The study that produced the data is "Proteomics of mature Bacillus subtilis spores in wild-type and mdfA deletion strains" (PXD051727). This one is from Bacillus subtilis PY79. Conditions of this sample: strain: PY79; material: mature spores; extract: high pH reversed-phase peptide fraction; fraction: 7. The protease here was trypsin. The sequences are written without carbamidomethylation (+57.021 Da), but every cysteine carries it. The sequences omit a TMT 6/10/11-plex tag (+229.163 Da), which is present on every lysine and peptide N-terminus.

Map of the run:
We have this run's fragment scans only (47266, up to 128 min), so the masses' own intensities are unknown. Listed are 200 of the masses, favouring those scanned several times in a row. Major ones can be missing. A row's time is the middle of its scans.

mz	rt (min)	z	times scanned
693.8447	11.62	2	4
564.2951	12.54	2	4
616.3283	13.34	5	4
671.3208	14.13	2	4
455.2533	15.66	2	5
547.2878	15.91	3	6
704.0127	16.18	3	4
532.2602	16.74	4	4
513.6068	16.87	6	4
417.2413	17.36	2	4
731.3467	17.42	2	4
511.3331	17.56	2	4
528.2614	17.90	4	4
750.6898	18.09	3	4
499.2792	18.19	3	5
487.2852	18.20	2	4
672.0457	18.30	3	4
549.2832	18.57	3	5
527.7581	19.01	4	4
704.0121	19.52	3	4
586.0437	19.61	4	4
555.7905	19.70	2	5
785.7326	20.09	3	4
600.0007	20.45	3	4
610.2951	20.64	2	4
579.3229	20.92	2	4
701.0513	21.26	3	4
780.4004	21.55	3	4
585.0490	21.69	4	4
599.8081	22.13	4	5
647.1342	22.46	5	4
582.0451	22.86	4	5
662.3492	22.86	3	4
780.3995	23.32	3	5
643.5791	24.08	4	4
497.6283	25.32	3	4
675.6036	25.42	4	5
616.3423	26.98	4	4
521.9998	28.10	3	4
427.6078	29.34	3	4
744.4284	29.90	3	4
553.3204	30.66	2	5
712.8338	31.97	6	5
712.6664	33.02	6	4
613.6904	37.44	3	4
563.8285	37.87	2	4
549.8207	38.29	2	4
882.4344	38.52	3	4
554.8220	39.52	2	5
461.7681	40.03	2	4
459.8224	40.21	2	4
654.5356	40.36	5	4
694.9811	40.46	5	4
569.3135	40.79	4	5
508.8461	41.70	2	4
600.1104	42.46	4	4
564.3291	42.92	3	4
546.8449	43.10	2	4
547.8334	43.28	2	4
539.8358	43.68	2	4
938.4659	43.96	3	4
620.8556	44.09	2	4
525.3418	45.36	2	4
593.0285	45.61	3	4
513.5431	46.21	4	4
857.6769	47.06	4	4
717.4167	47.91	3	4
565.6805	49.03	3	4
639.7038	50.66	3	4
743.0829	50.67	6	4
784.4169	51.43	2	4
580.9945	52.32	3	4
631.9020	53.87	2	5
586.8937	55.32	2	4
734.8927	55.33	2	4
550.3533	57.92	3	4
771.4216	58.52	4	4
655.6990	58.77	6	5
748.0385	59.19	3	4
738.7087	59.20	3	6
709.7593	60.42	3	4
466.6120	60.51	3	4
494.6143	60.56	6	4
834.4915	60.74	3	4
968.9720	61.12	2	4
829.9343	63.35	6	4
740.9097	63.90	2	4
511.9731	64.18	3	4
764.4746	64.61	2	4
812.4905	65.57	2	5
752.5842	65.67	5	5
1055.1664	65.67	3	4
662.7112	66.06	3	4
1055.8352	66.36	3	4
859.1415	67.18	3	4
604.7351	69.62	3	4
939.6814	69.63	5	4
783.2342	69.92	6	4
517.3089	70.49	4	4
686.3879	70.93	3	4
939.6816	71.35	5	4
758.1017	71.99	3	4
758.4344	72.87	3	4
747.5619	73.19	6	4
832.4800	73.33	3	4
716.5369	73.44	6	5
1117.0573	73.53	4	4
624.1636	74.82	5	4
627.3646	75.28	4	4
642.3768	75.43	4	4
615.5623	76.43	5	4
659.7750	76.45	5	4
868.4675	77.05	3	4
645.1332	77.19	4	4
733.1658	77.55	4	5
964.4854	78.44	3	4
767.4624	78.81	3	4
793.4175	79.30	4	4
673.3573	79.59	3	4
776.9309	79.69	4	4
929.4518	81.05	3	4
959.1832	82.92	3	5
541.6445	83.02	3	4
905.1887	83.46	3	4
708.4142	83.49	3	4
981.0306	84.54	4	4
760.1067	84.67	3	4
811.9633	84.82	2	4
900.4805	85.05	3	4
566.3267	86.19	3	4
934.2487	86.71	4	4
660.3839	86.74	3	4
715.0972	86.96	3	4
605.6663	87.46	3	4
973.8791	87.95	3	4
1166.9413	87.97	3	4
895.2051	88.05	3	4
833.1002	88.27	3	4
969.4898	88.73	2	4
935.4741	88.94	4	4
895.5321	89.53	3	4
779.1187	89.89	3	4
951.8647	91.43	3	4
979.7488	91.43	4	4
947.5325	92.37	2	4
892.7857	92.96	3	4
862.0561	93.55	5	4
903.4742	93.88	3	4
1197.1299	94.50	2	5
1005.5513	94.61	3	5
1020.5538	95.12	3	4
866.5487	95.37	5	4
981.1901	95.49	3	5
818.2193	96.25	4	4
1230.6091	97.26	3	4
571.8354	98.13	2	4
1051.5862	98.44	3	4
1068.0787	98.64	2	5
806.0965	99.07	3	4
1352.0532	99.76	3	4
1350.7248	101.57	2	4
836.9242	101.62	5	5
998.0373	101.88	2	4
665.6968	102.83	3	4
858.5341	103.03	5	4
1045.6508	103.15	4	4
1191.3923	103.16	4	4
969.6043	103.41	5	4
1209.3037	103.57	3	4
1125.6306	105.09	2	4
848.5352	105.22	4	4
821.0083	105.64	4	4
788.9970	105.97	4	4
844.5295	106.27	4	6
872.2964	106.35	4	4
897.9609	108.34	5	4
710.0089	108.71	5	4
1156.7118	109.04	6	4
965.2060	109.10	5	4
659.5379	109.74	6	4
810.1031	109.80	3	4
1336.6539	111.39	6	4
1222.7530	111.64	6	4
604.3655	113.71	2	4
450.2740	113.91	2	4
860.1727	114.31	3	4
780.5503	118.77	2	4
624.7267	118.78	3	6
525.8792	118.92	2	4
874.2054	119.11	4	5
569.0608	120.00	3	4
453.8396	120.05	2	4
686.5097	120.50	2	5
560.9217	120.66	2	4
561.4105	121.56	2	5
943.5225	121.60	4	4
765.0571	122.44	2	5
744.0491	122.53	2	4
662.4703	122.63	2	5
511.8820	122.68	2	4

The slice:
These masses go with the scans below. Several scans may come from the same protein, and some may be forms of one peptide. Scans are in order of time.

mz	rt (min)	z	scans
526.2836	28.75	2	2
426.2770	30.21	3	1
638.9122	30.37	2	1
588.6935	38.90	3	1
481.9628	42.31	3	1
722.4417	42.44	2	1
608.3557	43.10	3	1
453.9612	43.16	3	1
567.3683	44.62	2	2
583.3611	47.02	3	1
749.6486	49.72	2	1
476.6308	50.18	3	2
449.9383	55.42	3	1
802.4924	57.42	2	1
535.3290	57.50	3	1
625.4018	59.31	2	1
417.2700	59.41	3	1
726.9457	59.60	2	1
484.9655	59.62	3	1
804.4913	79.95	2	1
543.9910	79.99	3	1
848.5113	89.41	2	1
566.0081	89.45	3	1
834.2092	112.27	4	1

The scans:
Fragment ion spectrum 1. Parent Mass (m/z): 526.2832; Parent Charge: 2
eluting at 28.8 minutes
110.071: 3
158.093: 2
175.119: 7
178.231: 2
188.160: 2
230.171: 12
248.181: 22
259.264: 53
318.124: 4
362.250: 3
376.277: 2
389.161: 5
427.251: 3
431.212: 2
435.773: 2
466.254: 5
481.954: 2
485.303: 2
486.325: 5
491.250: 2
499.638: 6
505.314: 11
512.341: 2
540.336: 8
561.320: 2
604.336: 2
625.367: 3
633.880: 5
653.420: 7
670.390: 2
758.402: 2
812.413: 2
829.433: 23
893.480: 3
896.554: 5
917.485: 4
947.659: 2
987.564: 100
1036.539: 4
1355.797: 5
Assigned peaks:
- 175.119: y(1) +R
- 561.320: y(4) +ILC
- 491.250: b(3) +GGM[+15.9949]
- 604.336: b(4) +I
- 158.093: y(1)-NH3
- 318.124: y(2)-NH3
- 431.212: y(3)-NH3
- 427.251: b(3)-CH4SO
- 540.336: b(4)-CH4SO
- 653.420: b(5)-CH4SO
- 230.171: whole tag
Sequence: GGM[+15.9949]ILCR
Est. probability: 90%
From: Serine hydroxymethyltransferase (glyA, P39148)

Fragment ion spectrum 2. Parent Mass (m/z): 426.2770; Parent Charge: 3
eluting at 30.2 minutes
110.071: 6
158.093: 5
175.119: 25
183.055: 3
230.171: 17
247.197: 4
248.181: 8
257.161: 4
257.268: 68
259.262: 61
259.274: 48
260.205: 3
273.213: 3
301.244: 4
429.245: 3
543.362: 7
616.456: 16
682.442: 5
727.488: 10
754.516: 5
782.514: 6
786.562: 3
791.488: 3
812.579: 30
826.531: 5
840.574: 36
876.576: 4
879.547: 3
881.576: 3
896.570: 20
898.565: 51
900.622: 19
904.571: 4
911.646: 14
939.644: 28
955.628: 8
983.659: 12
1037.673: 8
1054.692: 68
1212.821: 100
Assigned peaks:
- 175.119: y(1) +R
- 543.362: y(5)
- 900.622: y(6) +K
- 791.488: b(3) +M[+15.9949]KG
- 904.571: b(4) +I
- 158.093: y(1)-NH3
- 257.161: y(2)-NH3
- 727.488: b(3)-CH4SO
- 840.574: b(4)-CH4SO
- 939.644: b(5)-CH4SO
- 876.576: a(4)
- 230.171: whole tag
Sequence: M[+15.9949]KGIVVR
Est. probability: 90%
From: Glycine betaine transport ATP-binding protein OpuAA (opuAA, P46920)

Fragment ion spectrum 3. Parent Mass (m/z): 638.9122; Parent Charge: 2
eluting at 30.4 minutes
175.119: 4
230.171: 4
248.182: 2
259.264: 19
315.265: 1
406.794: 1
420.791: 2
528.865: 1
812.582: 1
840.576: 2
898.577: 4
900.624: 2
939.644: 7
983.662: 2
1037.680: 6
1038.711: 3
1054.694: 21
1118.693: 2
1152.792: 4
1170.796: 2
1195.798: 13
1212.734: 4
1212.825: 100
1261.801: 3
Assigned peaks:
- 175.119: y(1) +R
- 900.624: y(6)
- 840.576: b(4)-CH4SO
- 939.644: b(5)-CH4SO
- 1038.711: b(6)-CH4SO
- 230.171: whole tag
Sequence: M[+15.9949]KGIVVR
Est. probability: 90%
From: Glycine betaine transport ATP-binding protein OpuAA (opuAA, P46920)

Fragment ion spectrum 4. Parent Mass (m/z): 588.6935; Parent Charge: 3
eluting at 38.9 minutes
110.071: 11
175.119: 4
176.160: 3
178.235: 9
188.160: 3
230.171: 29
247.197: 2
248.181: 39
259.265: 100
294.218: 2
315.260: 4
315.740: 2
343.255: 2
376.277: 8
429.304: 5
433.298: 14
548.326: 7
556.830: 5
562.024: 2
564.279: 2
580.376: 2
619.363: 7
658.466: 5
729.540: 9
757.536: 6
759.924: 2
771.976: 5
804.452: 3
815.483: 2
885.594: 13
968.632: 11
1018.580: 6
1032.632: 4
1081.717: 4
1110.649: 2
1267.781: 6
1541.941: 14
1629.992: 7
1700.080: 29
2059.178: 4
Assigned peaks:
- 376.277: y(1) +K
- 433.298: y(2) +G
- 548.326: y(3) +N[+0.9840]
- 619.363: y(4) +A
- 294.218: b(1)++ +K
- 658.466: b(2) +A
- 757.536: b(3) +V
- 885.594: b(4) +Q
- 1032.632: b(5) +M[+15.9949]
- 815.483: y(6)-CH4SO
- 968.632: b(5)-CH4SO
- 1081.717: b(6)-CH4SO
- 1267.781: b(8)-CH4SO
- 729.540: a(3)
- 230.171: whole tag
Sequence: KAVQM[+15.9949]LAN[+0.9840]GK
Est. probability: 99%
From: Glycine betaine transport ATP-binding protein OpuAA (opuAA, P46920)

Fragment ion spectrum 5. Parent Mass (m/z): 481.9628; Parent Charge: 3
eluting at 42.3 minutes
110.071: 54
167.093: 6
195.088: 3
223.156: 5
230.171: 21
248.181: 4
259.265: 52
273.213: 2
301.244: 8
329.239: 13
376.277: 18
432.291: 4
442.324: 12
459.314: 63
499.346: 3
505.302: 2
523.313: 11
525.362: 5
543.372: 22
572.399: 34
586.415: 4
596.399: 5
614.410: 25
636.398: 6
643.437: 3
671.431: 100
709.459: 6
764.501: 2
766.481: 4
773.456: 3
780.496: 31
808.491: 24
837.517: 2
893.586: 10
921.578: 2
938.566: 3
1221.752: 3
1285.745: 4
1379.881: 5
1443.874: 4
Assigned peaks:
- 376.277: y(1) +K
- 523.313: y(2) +M[+15.9949]
- 636.398: y(3) +I
- 773.456: y(4) +H
- 329.239: b(1) +V
- 442.324: b(2) +L
- 543.372: b(3) +T
- 614.410: b(4) +A
- 671.431: b(5) +G
- 808.491: b(6) +H
- 921.578: b(7) +I
- 459.314: y(2)-CH4SO
- 505.302: y(2)-H2O
- 572.399: y(3)-CH4SO
- 709.459: y(4)-CH4SO
- 766.481: y(5)-CH4SO
- 837.517: y(6)-CH4SO
- 938.566: y(7)-CH4SO
- 525.362: b(3)-H2O
- 596.399: b(4)-H2O
- 301.244: a(1)
- 586.415: a(4)
- 643.437: a(5)
- 780.496: a(6)
- 893.586: a(7)
- 1443.874: p
- 167.093: internal GH-CO
- 195.088: internal GH
- 110.071: H immonium
- 230.171: whole tag
Sequence: VLTAGHIM[+15.9949]K
Est. probability: 99%
From: Glycine betaine transport ATP-binding protein OpuAA (opuAA, P46920)

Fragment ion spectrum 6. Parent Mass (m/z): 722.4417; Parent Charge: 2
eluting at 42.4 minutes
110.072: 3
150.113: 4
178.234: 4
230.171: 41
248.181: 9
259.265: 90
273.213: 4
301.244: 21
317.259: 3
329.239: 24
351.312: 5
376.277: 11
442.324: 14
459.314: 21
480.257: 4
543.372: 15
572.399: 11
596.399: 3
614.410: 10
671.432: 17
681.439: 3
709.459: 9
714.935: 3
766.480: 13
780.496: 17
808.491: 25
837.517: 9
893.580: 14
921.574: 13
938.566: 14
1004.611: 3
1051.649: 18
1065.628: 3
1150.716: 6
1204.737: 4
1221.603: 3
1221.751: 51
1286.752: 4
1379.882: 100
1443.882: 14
The same neutral mass as scan 5, at another charge and at about the same time. Shared peaks include scan 5's b(1), b(2), b(3), b(4), b(5), b(6), b(7) and y(1).
Assigned peaks:
- 376.277: y(1) +K
- 329.239: b(1) +V
- 442.324: b(2) +L
- 543.372: b(3) +T
- 614.410: b(4) +A
- 671.432: b(5) +G
- 808.491: b(6) +H
- 921.574: b(7) +I
- 459.314: y(2)-CH4SO
- 572.399: y(3)-CH4SO
- 709.459: y(4)-CH4SO
- 766.480: y(5)-CH4SO
- 837.517: y(6)-CH4SO
- 938.566: y(7)-CH4SO
- 1051.649: y(8)-CH4SO
- 596.399: b(4)-H2O
- 1004.611: b(8)-CH4SO
- 301.244: a(1)
- 780.496: a(6)
- 893.580: a(7)
- 1443.882: p
- 110.072: H immonium
- 230.171: whole tag
Sequence: VLTAGHIM[+15.9949]K
Est. probability: 99%
From: Glycine betaine transport ATP-binding protein OpuAA (opuAA, P46920)

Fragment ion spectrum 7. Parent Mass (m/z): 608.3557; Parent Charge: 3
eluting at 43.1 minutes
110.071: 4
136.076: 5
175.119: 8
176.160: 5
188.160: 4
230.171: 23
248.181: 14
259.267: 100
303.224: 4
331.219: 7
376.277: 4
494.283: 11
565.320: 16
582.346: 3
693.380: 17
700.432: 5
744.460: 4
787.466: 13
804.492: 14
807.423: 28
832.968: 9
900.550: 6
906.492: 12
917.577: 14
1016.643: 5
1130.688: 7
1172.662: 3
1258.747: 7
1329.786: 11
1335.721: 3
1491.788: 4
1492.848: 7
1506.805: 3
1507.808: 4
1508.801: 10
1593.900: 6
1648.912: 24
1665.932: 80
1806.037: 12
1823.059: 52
Assigned peaks:
- 175.119: y(1) +R
- 804.492: y(5)
- 917.577: y(6) +I
- 1016.643: y(7) +V
- 1130.688: y(8) +N
- 1258.747: y(9) +Q
- 1329.786: y(10) +A
- 1492.848: y(11) +Y
- 331.219: b(1) +T
- 494.283: b(2) +Y
- 565.320: b(3) +A
- 693.380: b(4) +Q
- 807.423: b(5) +N
- 906.492: b(6) +V
- 700.432: y(4)-NH3
- 787.466: y(5)-NH3
- 900.550: y(6)-NH3
- 303.224: a(1)
- 1823.059: p
- 136.076: Y immonium
- 230.171: whole tag
Sequence: TYAQNVISNAKR
Est. probability: 99%
From: Serine hydroxymethyltransferase (glyA, P39148)

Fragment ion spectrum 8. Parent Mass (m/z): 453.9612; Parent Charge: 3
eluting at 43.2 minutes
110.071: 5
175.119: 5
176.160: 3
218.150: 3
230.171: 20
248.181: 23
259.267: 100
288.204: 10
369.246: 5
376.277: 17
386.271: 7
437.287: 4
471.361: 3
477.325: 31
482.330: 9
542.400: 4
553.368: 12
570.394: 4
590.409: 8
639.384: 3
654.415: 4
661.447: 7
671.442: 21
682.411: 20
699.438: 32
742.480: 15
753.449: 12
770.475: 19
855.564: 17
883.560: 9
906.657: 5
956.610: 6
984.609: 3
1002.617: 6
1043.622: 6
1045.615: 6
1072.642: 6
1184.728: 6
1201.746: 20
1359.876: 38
Assigned peaks:
- 376.277: y(1) +K
- 477.325: y(2) +T
- 590.409: y(3) +L
- 661.447: y(4) +A
- 386.271: b(1) +R
- 570.394: b(3) +LA
- 699.438: b(4) +E
- 770.475: b(5) +A
- 883.560: b(6) +L
- 984.609: b(7) +T
- 956.610: y(7)-H2O
- 482.330: b(2)-NH3
- 553.368: b(3)-NH3
- 682.411: b(4)-NH3
- 753.449: b(5)-NH3
- 471.361: a(2)
- 542.400: a(3)
- 671.442: a(4)
- 742.480: a(5)
- 855.564: a(6)
- 1359.876: p
- 230.171: whole tag
Sequence: RLAEALTK
Est. probability: 99%
From: Serine hydroxymethyltransferase (glyA, P39148)

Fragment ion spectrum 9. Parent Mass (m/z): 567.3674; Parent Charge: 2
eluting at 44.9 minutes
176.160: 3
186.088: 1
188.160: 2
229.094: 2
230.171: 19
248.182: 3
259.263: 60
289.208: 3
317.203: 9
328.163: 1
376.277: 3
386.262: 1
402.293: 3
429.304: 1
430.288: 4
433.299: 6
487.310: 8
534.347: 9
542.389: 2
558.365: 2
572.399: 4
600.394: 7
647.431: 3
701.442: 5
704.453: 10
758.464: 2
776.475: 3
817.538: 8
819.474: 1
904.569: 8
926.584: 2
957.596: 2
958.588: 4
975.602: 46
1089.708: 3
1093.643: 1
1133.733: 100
Assigned peaks:
- 376.277: y(1) +K
- 433.299: y(2) +G
- 534.347: y(3) +T
- 647.431: y(4) +L
- 704.453: y(5) +G
- 817.538: y(6) +L
- 317.203: b(1) +S
- 430.288: b(2) +L
- 487.310: b(3) +G
- 600.394: b(4) +L
- 701.442: b(5) +T
- 758.464: b(6) +G
- 289.208: a(1)
- 402.293: a(2)
- 572.399: a(4)
- 558.365: p-H2O++
- 1133.733: p
- 230.171: whole tag
Sequence: SLGLTGK
Est. probability: 99%
From: Serine hydroxymethyltransferase (glyA, P39148)

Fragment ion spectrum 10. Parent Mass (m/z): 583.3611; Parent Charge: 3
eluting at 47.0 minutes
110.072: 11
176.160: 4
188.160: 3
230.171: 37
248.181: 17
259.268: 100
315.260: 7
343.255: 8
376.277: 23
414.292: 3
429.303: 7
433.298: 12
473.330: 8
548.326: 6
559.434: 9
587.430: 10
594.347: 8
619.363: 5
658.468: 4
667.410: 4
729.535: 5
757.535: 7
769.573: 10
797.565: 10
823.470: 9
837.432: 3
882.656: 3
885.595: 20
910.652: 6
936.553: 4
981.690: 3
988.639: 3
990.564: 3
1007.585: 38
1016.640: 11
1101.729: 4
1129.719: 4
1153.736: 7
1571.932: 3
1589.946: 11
Relative to scan 4, this peptide measures about 16.00 Da lighter. Shared peaks include that scan's b(2), b(3), b(4), y(1), y(2), y(3) and y(4). Shifted by that mass: that scan's b(5) to 1016.640.
Assigned peaks:
- 376.277: y(1) +K
- 433.298: y(2) +G
- 548.326: y(3) +N[+0.9840]
- 619.363: y(4) +A
- 587.430: b(1) +K
- 658.468: b(2) +A
- 757.535: b(3) +V
- 885.595: b(4) +Q
- 1016.640: b(5) +M
- 1129.719: b(6) +L
- 559.434: a(1)
- 729.535: a(3)
- 988.639: a(5)
- 1101.729: a(6)
- 230.171: whole tag
Sequence: KAVQMLAN[+0.9840]GK
Est. probability: 99%
From: Glycine betaine transport ATP-binding protein OpuAA (opuAA, P46920)

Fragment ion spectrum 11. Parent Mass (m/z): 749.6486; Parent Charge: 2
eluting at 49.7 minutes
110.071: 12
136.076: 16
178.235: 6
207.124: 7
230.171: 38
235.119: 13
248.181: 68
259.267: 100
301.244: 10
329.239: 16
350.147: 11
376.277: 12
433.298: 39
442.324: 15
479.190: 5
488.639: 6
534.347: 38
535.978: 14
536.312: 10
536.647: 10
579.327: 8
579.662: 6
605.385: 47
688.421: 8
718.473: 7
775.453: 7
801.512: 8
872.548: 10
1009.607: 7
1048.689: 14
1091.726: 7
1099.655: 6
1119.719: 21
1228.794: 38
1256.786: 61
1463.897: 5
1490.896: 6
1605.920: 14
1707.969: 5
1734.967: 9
Assigned peaks: no ion series assigned
Sequence: no reliable match

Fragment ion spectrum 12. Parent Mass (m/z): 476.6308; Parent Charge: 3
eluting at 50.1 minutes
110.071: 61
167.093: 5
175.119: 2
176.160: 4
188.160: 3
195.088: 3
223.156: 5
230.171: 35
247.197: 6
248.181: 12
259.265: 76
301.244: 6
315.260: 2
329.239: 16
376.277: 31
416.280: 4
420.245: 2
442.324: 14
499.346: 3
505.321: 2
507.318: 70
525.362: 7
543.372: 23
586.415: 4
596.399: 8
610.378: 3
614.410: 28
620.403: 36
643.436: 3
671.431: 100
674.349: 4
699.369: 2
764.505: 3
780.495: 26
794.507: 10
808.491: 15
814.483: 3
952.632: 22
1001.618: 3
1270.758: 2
Relative to scan 5, the neutral mass is about 16.00 Da lighter. Shared peaks include scan 5's b(1), b(2), b(3), b(4), b(5), b(6) and y(1). Shifted by that mass: that scan's y(2) to 507.318, y(3) to 620.403.
Assigned peaks:
- 376.277: y(1) +K
- 507.318: y(2) +M
- 620.403: y(3) +I
- 814.483: y(5) +GH
- 329.239: b(1) +V
- 442.324: b(2) +L
- 543.372: b(3) +T
- 614.410: b(4) +A
- 671.431: b(5) +G
- 808.491: b(6) +H
- 525.362: b(3)-H2O
- 596.399: b(4)-H2O
- 301.244: a(1)
- 586.415: a(4)
- 643.436: a(5)
- 780.495: a(6)
- 167.093: internal GH-CO
- 195.088: internal GH
- 110.071: H immonium
- 230.171: whole tag
Sequence: VLTAGHIMK
Est. probability: 99%
From: Glycine betaine transport ATP-binding protein OpuAA (opuAA, P46920)

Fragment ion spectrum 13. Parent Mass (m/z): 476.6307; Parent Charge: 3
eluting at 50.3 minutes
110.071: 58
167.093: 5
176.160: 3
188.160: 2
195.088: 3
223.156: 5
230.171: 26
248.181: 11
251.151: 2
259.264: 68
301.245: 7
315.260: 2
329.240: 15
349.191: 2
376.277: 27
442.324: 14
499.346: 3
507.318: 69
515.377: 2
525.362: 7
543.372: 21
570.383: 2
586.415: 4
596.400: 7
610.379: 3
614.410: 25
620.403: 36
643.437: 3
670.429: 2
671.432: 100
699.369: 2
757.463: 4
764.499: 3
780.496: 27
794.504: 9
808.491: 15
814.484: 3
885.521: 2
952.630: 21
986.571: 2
Same precursor as scan 12 and at about the same time. The peaks in common include scan 12's b(3), b(4), b(5), b(6), y(1), y(2), y(3) and y(5).
Assigned peaks:
- 376.277: y(1) +K
- 507.318: y(2) +M
- 620.403: y(3) +I
- 757.463: y(4) +H
- 814.484: y(5) +G
- 885.521: y(6) +A
- 986.571: y(7) +T
- 329.240: b(1) +V
- 442.324: b(2) +L
- 543.372: b(3) +T
- 614.410: b(4) +A
- 671.432: b(5) +G
- 808.491: b(6) +H
- 525.362: b(3)-H2O
- 596.400: b(4)-H2O
- 301.245: a(1)
- 515.377: a(3)
- 586.415: a(4)
- 643.437: a(5)
- 780.496: a(6)
- 167.093: internal GH-CO
- 195.088: internal GH
- 223.156: internal HI-CO
- 251.151: internal HI
- 110.071: H immonium
- 230.171: whole tag
Sequence: VLTAGHIMK
Est. probability: 99%
From: Glycine betaine transport ATP-binding protein OpuAA (opuAA, P46920)

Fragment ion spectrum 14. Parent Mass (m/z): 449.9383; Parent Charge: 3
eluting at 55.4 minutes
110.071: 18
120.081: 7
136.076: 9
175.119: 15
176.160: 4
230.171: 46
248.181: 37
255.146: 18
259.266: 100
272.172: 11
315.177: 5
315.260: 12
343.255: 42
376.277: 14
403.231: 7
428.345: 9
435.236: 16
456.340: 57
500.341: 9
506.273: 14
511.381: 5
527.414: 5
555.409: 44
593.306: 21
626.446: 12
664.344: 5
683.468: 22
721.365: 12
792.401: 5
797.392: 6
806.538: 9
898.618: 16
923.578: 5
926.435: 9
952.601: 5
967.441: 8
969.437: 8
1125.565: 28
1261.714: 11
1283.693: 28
Assigned peaks:
- 175.119: y(1) +R
- 272.172: y(2) +P
- 435.236: y(3) +Y
- 506.273: y(4) +A
- 593.306: y(5) +S
- 664.344: y(6) +A
- 721.365: y(7) +G
- 792.401: y(8) +A
- 343.255: b(1) +L
- 456.340: b(2) +I
- 555.409: b(3) +V
- 626.446: b(4) +A
- 683.468: b(5) +G
- 255.146: y(2)-NH3
- 315.260: a(1)
- 428.345: a(2)
- 527.414: a(3)
- 136.076: Y immonium
- 230.171: whole tag
Sequence: LIVAGASAYPR as its M+1 isotope
Est. probability: 99%
From: Serine hydroxymethyltransferase (glyA, P39148)

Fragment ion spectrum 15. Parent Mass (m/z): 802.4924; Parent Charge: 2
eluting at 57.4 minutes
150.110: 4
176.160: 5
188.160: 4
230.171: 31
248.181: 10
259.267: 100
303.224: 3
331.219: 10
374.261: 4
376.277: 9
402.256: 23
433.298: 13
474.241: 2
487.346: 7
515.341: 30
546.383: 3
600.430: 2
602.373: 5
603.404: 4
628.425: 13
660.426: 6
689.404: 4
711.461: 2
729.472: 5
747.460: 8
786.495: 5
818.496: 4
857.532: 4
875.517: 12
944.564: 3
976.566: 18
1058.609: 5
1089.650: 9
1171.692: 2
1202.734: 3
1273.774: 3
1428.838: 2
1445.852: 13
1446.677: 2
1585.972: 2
Assigned peaks:
- 376.277: y(1) +K
- 433.298: y(2) +G
- 546.383: y(3) +I
- 603.404: y(4) +G
- 660.426: y(5) +G
- 747.460: y(6) +S
- 818.496: y(7) +A
- 875.517: y(8) +G
- 976.566: y(9) +T
- 1089.650: y(10) +I
- 1202.734: y(11) +L
- 1273.774: y(12) +A
- 331.219: b(1) +T
- 402.256: b(2) +A
- 515.341: b(3) +L
- 628.425: b(4) +I
- 729.472: b(5) +T
- 786.495: b(6) +G
- 857.532: b(7) +A
- 944.564: b(8) +S
- 1058.609: b(10) +GG
- 1171.692: b(11) +I
- 711.461: b(5)-H2O
- 303.224: a(1)
- 374.261: a(2)
- 487.346: a(3)
- 600.430: a(4)
- 230.171: whole tag
Sequence: TALITGASGGIGK
Est. probability: 99%
From: Uncharacterized oxidoreductase YmfI (ymfI, O31767)

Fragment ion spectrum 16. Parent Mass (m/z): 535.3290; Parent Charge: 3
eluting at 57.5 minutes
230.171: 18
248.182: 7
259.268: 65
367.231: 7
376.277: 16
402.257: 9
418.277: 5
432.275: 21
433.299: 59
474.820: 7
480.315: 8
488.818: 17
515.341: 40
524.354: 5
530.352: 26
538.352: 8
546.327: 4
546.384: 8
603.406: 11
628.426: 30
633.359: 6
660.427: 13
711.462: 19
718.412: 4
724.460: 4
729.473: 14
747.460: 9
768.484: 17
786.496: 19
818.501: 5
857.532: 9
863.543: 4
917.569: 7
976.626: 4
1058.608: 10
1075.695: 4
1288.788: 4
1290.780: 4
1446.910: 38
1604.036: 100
The same neutral mass as scan 15, in a different charge state and at about the same time. The peaks in common include that scan's b(10), y(1), y(2), y(3), y(4), y(5), y(6) and y(7).
Assigned peaks:
- 376.277: y(1) +K
- 433.299: y(2) +G
- 546.384: y(3) +I
- 603.406: y(4) +G
- 660.427: y(5) +G
- 747.460: y(6) +S
- 818.501: y(7) +A
- 402.257: b(2) +TA
- 515.341: b(3) +L
- 628.426: b(4) +I
- 729.473: b(5) +T
- 786.496: b(6) +G
- 857.532: b(7) +A
- 1058.608: b(10) +SGG
- 711.462: b(5)-H2O
- 768.484: b(6)-H2O
- 230.171: whole tag
Sequence: TALITGASGGIGK
Est. probability: 99%
From: Uncharacterized oxidoreductase YmfI (ymfI, O31767)

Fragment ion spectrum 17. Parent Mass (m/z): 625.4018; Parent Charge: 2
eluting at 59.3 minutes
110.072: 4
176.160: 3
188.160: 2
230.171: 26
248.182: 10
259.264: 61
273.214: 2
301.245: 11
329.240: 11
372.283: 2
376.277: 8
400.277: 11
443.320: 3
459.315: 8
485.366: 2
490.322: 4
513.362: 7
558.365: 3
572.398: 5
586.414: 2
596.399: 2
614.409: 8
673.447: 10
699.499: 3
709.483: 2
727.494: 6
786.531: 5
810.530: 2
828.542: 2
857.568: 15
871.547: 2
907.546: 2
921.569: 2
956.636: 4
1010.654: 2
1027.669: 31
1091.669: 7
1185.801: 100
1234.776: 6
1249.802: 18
Assigned peaks:
- 376.277: y(1) +K
- 921.569: y(6)
- 329.240: b(1) +V
- 400.277: b(2) +A
- 513.362: b(3) +L
- 614.409: b(4) +T
- 727.494: b(5) +L
- 459.315: y(2)-CH4SO
- 572.398: y(3)-CH4SO
- 673.447: y(4)-CH4SO
- 786.531: y(5)-CH4SO
- 857.568: y(6)-CH4SO
- 596.399: b(4)-H2O
- 709.483: b(5)-H2O
- 810.530: b(6)-CH4SO
- 301.245: a(1)
- 372.283: a(2)
- 485.366: a(3)
- 586.414: a(4)
- 699.499: a(5)
- 1249.802: p
- 230.171: whole tag
Sequence: VALTLM[+15.9949]K
Est. probability: 99%
From: Glycine betaine transport ATP-binding protein OpuAA (opuAA, P46920)

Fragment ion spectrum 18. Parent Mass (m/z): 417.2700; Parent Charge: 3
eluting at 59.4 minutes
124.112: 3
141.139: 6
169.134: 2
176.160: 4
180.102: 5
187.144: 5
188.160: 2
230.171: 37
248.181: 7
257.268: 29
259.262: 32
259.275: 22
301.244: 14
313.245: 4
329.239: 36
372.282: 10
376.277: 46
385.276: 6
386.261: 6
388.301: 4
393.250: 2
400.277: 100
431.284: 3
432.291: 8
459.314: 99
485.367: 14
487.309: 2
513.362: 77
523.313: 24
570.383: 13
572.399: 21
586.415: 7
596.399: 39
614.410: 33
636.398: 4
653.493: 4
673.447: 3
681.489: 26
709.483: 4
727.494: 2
The same neutral mass as scan 17, at another charge and at about the same time. Recurring here: that scan's b(1), b(2), b(3), b(4), b(5) and y(1).
Assigned peaks:
- 376.277: y(1) +K
- 523.313: y(2) +M[+15.9949]
- 636.398: y(3) +L
- 329.239: b(1) +V
- 400.277: b(2) +A
- 513.362: b(3) +L
- 614.410: b(4) +T
- 727.494: b(5) +L
- 459.314: y(2)-CH4SO
- 572.399: y(3)-CH4SO
- 673.447: y(4)-CH4SO
- 596.399: b(4)-H2O
- 709.483: b(5)-H2O
- 301.244: a(1)
- 372.282: a(2)
- 485.367: a(3)
- 586.415: a(4)
- 230.171: whole tag
Sequence: VALTLM[+15.9949]K
Est. probability: 99%
From: Glycine betaine transport ATP-binding protein OpuAA (opuAA, P46920)

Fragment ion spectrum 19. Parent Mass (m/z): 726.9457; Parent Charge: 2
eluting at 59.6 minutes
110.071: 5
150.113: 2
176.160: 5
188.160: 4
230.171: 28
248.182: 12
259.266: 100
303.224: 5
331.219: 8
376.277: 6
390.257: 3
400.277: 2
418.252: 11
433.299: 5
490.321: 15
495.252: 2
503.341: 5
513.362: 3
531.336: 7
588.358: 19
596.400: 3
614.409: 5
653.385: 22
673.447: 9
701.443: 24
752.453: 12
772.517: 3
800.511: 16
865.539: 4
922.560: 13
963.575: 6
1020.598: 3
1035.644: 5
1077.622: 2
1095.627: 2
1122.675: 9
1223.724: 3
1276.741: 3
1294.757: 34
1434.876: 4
Assigned peaks:
- 376.277: y(1) +K
- 433.299: y(2) +G
- 490.321: y(3) +G
- 653.385: y(4) +Y
- 752.453: y(5) +V
- 865.539: y(6) +L
- 922.560: y(7) +G
- 1035.644: y(8) +L
- 1122.675: y(9) +S
- 331.219: b(1) +T
- 418.252: b(2) +S
- 531.336: b(3) +L
- 588.358: b(4) +G
- 701.443: b(5) +L
- 800.511: b(6) +V
- 963.575: b(7) +Y
- 1020.598: b(8) +G
- 1077.622: b(9) +G
- 303.224: a(1)
- 390.257: a(2)
- 503.341: a(3)
- 673.447: a(5)
- 772.517: a(6)
- 230.171: whole tag
Sequence: TSLGLVYGGK
Est. probability: 99%
From: D-alanine--D-alanine ligase (ddlA, A0A6M3Z7U9)

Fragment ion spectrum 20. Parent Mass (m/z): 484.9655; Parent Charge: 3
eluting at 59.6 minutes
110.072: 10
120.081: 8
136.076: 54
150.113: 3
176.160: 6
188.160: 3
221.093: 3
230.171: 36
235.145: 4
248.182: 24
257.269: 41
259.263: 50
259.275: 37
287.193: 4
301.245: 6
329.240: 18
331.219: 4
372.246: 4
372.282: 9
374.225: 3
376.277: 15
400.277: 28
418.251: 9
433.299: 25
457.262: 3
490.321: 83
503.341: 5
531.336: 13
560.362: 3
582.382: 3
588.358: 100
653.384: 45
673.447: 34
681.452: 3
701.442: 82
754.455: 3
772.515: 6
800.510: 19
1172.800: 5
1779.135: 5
Same neutral mass as scan 19, at another charge and at about the same time. Shared peaks include that scan's b(3), b(4), b(5), b(6), y(1), y(2), y(3) and y(4).
Assigned peaks:
- 376.277: y(1) +K
- 433.299: y(2) +G
- 490.321: y(3) +G
- 653.384: y(4) +Y
- 331.219: b(1) +T
- 418.251: b(2) +S
- 531.336: b(3) +L
- 588.358: b(4) +G
- 701.442: b(5) +L
- 800.510: b(6) +V
- 503.341: a(3)
- 560.362: a(4)
- 673.447: a(5)
- 772.515: a(6)
- 221.093: internal YG
- 136.076: Y immonium
- 230.171: whole tag
Sequence: TSLGLVYGGK
Est. probability: 99%
From: D-alanine--D-alanine ligase (ddlA, A0A6M3Z7U9)

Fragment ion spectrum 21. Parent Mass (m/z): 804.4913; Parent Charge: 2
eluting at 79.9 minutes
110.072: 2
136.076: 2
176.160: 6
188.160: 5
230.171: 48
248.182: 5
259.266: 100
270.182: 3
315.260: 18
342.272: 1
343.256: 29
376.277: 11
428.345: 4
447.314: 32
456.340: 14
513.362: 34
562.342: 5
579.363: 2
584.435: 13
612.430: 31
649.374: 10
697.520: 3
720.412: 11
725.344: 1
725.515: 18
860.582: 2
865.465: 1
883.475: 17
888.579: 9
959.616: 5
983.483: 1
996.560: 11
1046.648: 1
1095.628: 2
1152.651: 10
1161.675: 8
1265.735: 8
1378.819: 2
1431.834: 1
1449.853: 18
Assigned peaks:
- 376.277: y(1) +K
- 447.314: y(2) +A
- 562.342: y(3) +D
- 649.374: y(4) +S
- 720.412: y(5) +A
- 883.475: y(6) +Y
- 996.560: y(7) +I
- 1095.628: y(8) +V
- 1152.651: y(9) +G
- 1265.735: y(10) +L
- 343.256: b(1) +L
- 456.340: b(2) +L
- 513.362: b(3) +G
- 612.430: b(4) +V
- 725.515: b(5) +I
- 888.579: b(6) +Y
- 959.616: b(7) +A
- 1046.648: b(8) +S
- 1161.675: b(9) +D
- 865.465: y(6)-H2O
- 315.260: a(1)
- 428.345: a(2)
- 584.435: a(4)
- 697.520: a(5)
- 860.582: a(6)
- 270.182: internal LGV
- 136.076: Y immonium
- 230.171: whole tag
Sequence: LLGVIYASDAK
Est. probability: 99%
From: Glycine betaine transport ATP-binding protein OpuAA (opuAA, P46920)

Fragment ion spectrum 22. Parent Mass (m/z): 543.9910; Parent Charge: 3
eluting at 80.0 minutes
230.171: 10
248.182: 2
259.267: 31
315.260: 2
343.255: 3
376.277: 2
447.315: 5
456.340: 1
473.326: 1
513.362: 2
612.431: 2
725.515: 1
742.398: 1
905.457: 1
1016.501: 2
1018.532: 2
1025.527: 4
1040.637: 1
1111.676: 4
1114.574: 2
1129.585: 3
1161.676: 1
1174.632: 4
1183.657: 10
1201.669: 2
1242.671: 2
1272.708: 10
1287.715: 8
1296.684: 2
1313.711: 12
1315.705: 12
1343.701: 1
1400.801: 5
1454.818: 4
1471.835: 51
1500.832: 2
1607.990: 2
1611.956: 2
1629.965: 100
Assigned peaks:
- 376.277: y(1) +K
- 447.315: y(2) +A
- 742.398: y(5) +ASD[+21.9819]
- 905.457: y(6) +Y
- 1174.632: y(9) +GVI
- 1287.715: y(10) +L
- 343.255: b(1) +L
- 456.340: b(2) +L
- 513.362: b(3) +G
- 612.431: b(4) +V
- 725.515: b(5) +I
- 1183.657: b(9)
- 315.260: a(1)
- 1629.965: p
- 230.171: whole tag
Sequence: LLGVIYASDAK + a sodium ion in place of a proton (+21.982 Da) (site open)
Est. probability: 40%
From: Glycine betaine transport ATP-binding protein OpuAA (opuAA, P46920), if the peptide is right

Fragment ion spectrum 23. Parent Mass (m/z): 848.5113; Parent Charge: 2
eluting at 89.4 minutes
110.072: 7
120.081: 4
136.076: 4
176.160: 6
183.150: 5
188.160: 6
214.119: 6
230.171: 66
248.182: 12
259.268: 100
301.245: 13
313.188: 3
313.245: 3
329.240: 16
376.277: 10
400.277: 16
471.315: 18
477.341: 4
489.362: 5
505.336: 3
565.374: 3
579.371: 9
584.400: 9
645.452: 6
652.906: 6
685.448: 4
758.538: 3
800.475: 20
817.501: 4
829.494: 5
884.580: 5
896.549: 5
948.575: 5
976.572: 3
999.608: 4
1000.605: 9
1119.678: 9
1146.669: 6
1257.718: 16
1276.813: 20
Assigned peaks:
- 896.549: y(5)
- 329.240: b(1) +V
- 400.277: b(2) +A
- 471.315: b(3) +A
- 584.400: b(4) +L
- 685.448: b(5) +T
- 800.475: b(6) +D
- 579.371: b(7)++ +K
- 652.906: b(8)++ +F
- 301.245: a(1)
- 120.081: F immonium
- 136.076: Y immonium
- 230.171: whole tag
Sequence: VAALTDKFPLY
Est. probability: 99%
From: Serine hydroxymethyltransferase (glyA, P39148)

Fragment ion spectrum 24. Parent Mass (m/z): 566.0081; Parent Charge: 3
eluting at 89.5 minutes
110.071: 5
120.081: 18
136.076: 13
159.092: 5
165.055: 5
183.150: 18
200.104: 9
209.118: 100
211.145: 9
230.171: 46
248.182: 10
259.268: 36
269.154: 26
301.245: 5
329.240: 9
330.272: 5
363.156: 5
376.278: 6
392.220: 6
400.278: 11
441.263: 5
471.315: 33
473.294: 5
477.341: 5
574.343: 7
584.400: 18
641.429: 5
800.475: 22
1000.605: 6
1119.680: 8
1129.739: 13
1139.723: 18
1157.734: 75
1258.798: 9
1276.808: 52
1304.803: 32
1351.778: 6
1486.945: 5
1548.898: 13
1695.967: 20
The same neutral mass as scan 23, at another charge and at about the same time. The peaks in common include that scan's b(1), b(2), b(3), b(4) and b(6).
Assigned peaks:
- 392.220: y(3) +PLY
- 329.240: b(1) +V
- 400.278: b(2) +A
- 471.315: b(3) +A
- 584.400: b(4) +L
- 800.475: b(6) +TD
- 1157.734: b(7) +K
- 1304.803: b(8) +F
- 1139.723: b(7)-H2O
- 301.245: a(1)
- 1129.739: a(7)
- 1276.808: a(8)
- 574.343: internal TDK
- 120.081: F immonium
- 136.076: Y immonium
- 230.171: whole tag
Sequence: VAALTDKFPLY
Est. probability: 99%
From: Serine hydroxymethyltransferase (glyA, P39148)

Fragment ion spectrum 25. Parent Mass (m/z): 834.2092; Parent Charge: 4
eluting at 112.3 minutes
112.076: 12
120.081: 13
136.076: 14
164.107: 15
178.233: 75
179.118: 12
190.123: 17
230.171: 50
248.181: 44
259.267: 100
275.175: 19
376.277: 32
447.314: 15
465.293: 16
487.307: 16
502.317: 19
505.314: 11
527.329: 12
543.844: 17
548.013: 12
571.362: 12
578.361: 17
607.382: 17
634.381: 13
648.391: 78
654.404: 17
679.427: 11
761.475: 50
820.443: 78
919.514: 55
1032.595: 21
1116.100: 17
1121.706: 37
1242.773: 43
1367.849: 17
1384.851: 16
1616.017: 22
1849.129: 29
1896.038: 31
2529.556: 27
Assigned peaks:
- 376.277: y(1) +K
- 447.314: y(2) +A
- 648.391: y(4) +SN
- 761.475: y(5) +I
- 487.307: b(3) +AVS
- 634.381: b(4) +F
- 820.443: b(6) +GE
- 919.514: b(7) +V
- 1032.595: b(8) +L
- 120.081: F immonium
- 136.076: Y immonium
- 230.171: whole tag
Sequence: AVSFGEVLQDDFKTYAQNVISNAK as its M+2 isotope
Est. probability: 75%
Other candidates: AVSFGEVLQDDFKTYAQN[+0.9840]VISNAK as its M+1 isotope, 5%; AVSFGEVLQ[+0.9840]DDFKTYAQNVISNAK as its M+1 isotope, 5%
From: Serine hydroxymethyltransferase (glyA, P39148)

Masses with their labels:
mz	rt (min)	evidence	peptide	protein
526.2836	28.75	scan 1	GGM[+15.9949]ILCR	glyA
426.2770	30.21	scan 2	M[+15.9949]KGIVVR	opuAA
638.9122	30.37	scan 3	M[+15.9949]KGIVVR	opuAA
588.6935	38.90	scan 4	KAVQM[+15.9949]LAN[+0.9840]GK	opuAA
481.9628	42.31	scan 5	VLTAGHIM[+15.9949]K	opuAA
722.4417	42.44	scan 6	VLTAGHIM[+15.9949]K	opuAA
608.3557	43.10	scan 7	TYAQNVISNAKR	glyA
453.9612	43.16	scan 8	RLAEALTK	glyA
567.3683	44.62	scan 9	SLGLTGK	glyA
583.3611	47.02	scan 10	KAVQMLAN[+0.9840]GK	opuAA
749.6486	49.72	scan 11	not assigned	-
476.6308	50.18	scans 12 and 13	VLTAGHIMK	opuAA
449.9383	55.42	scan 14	LIVAGASAYPR as its M+1 isotope	glyA
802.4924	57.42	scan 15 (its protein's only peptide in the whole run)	TALITGASGGIGK	ymfI (rests on one peptide)
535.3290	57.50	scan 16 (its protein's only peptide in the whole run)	TALITGASGGIGK	ymfI (rests on one peptide)
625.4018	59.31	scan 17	VALTLM[+15.9949]K	opuAA
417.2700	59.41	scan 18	VALTLM[+15.9949]K	opuAA
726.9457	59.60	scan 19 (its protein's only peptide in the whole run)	TSLGLVYGGK	ddlA (rests on one peptide)
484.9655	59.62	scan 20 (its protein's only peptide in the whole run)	TSLGLVYGGK	ddlA (rests on one peptide)
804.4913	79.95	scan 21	LLGVIYASDAK	opuAA
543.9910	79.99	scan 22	LLGVIYASDAK and a sodium ion in place of a proton (+21.982 Da), position not fixed by the fragments (only a guess)	opuAA, if the peptide is right
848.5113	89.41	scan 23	VAALTDKFPLY	glyA
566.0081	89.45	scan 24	VAALTDKFPLY	glyA
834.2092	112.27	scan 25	AVSFGEVLQDDFKTYAQNVISNAK as its M+2 isotope (uncertain)	glyA

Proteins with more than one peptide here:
- Scans 1, 7, 8, 9, 14, 23, 24 and 25: 7 peptides of Serine hydroxymethyltransferase (glyA, P39148). These scans cover residues 166-176, 233-239, 267-298, 319-325 and 400-410 of its 415 residues.
- Scans 2, 3, 4, 5, 6, 10, 12, 13, 17, 18 and 21: 5 peptides of Glycine betaine transport ATP-binding protein OpuAA (opuAA, P46920). These scans cover residues 25-34, 278-286, 299-305, 321-331 and 380-386 of its 418 residues. Scan 22 may belong here too.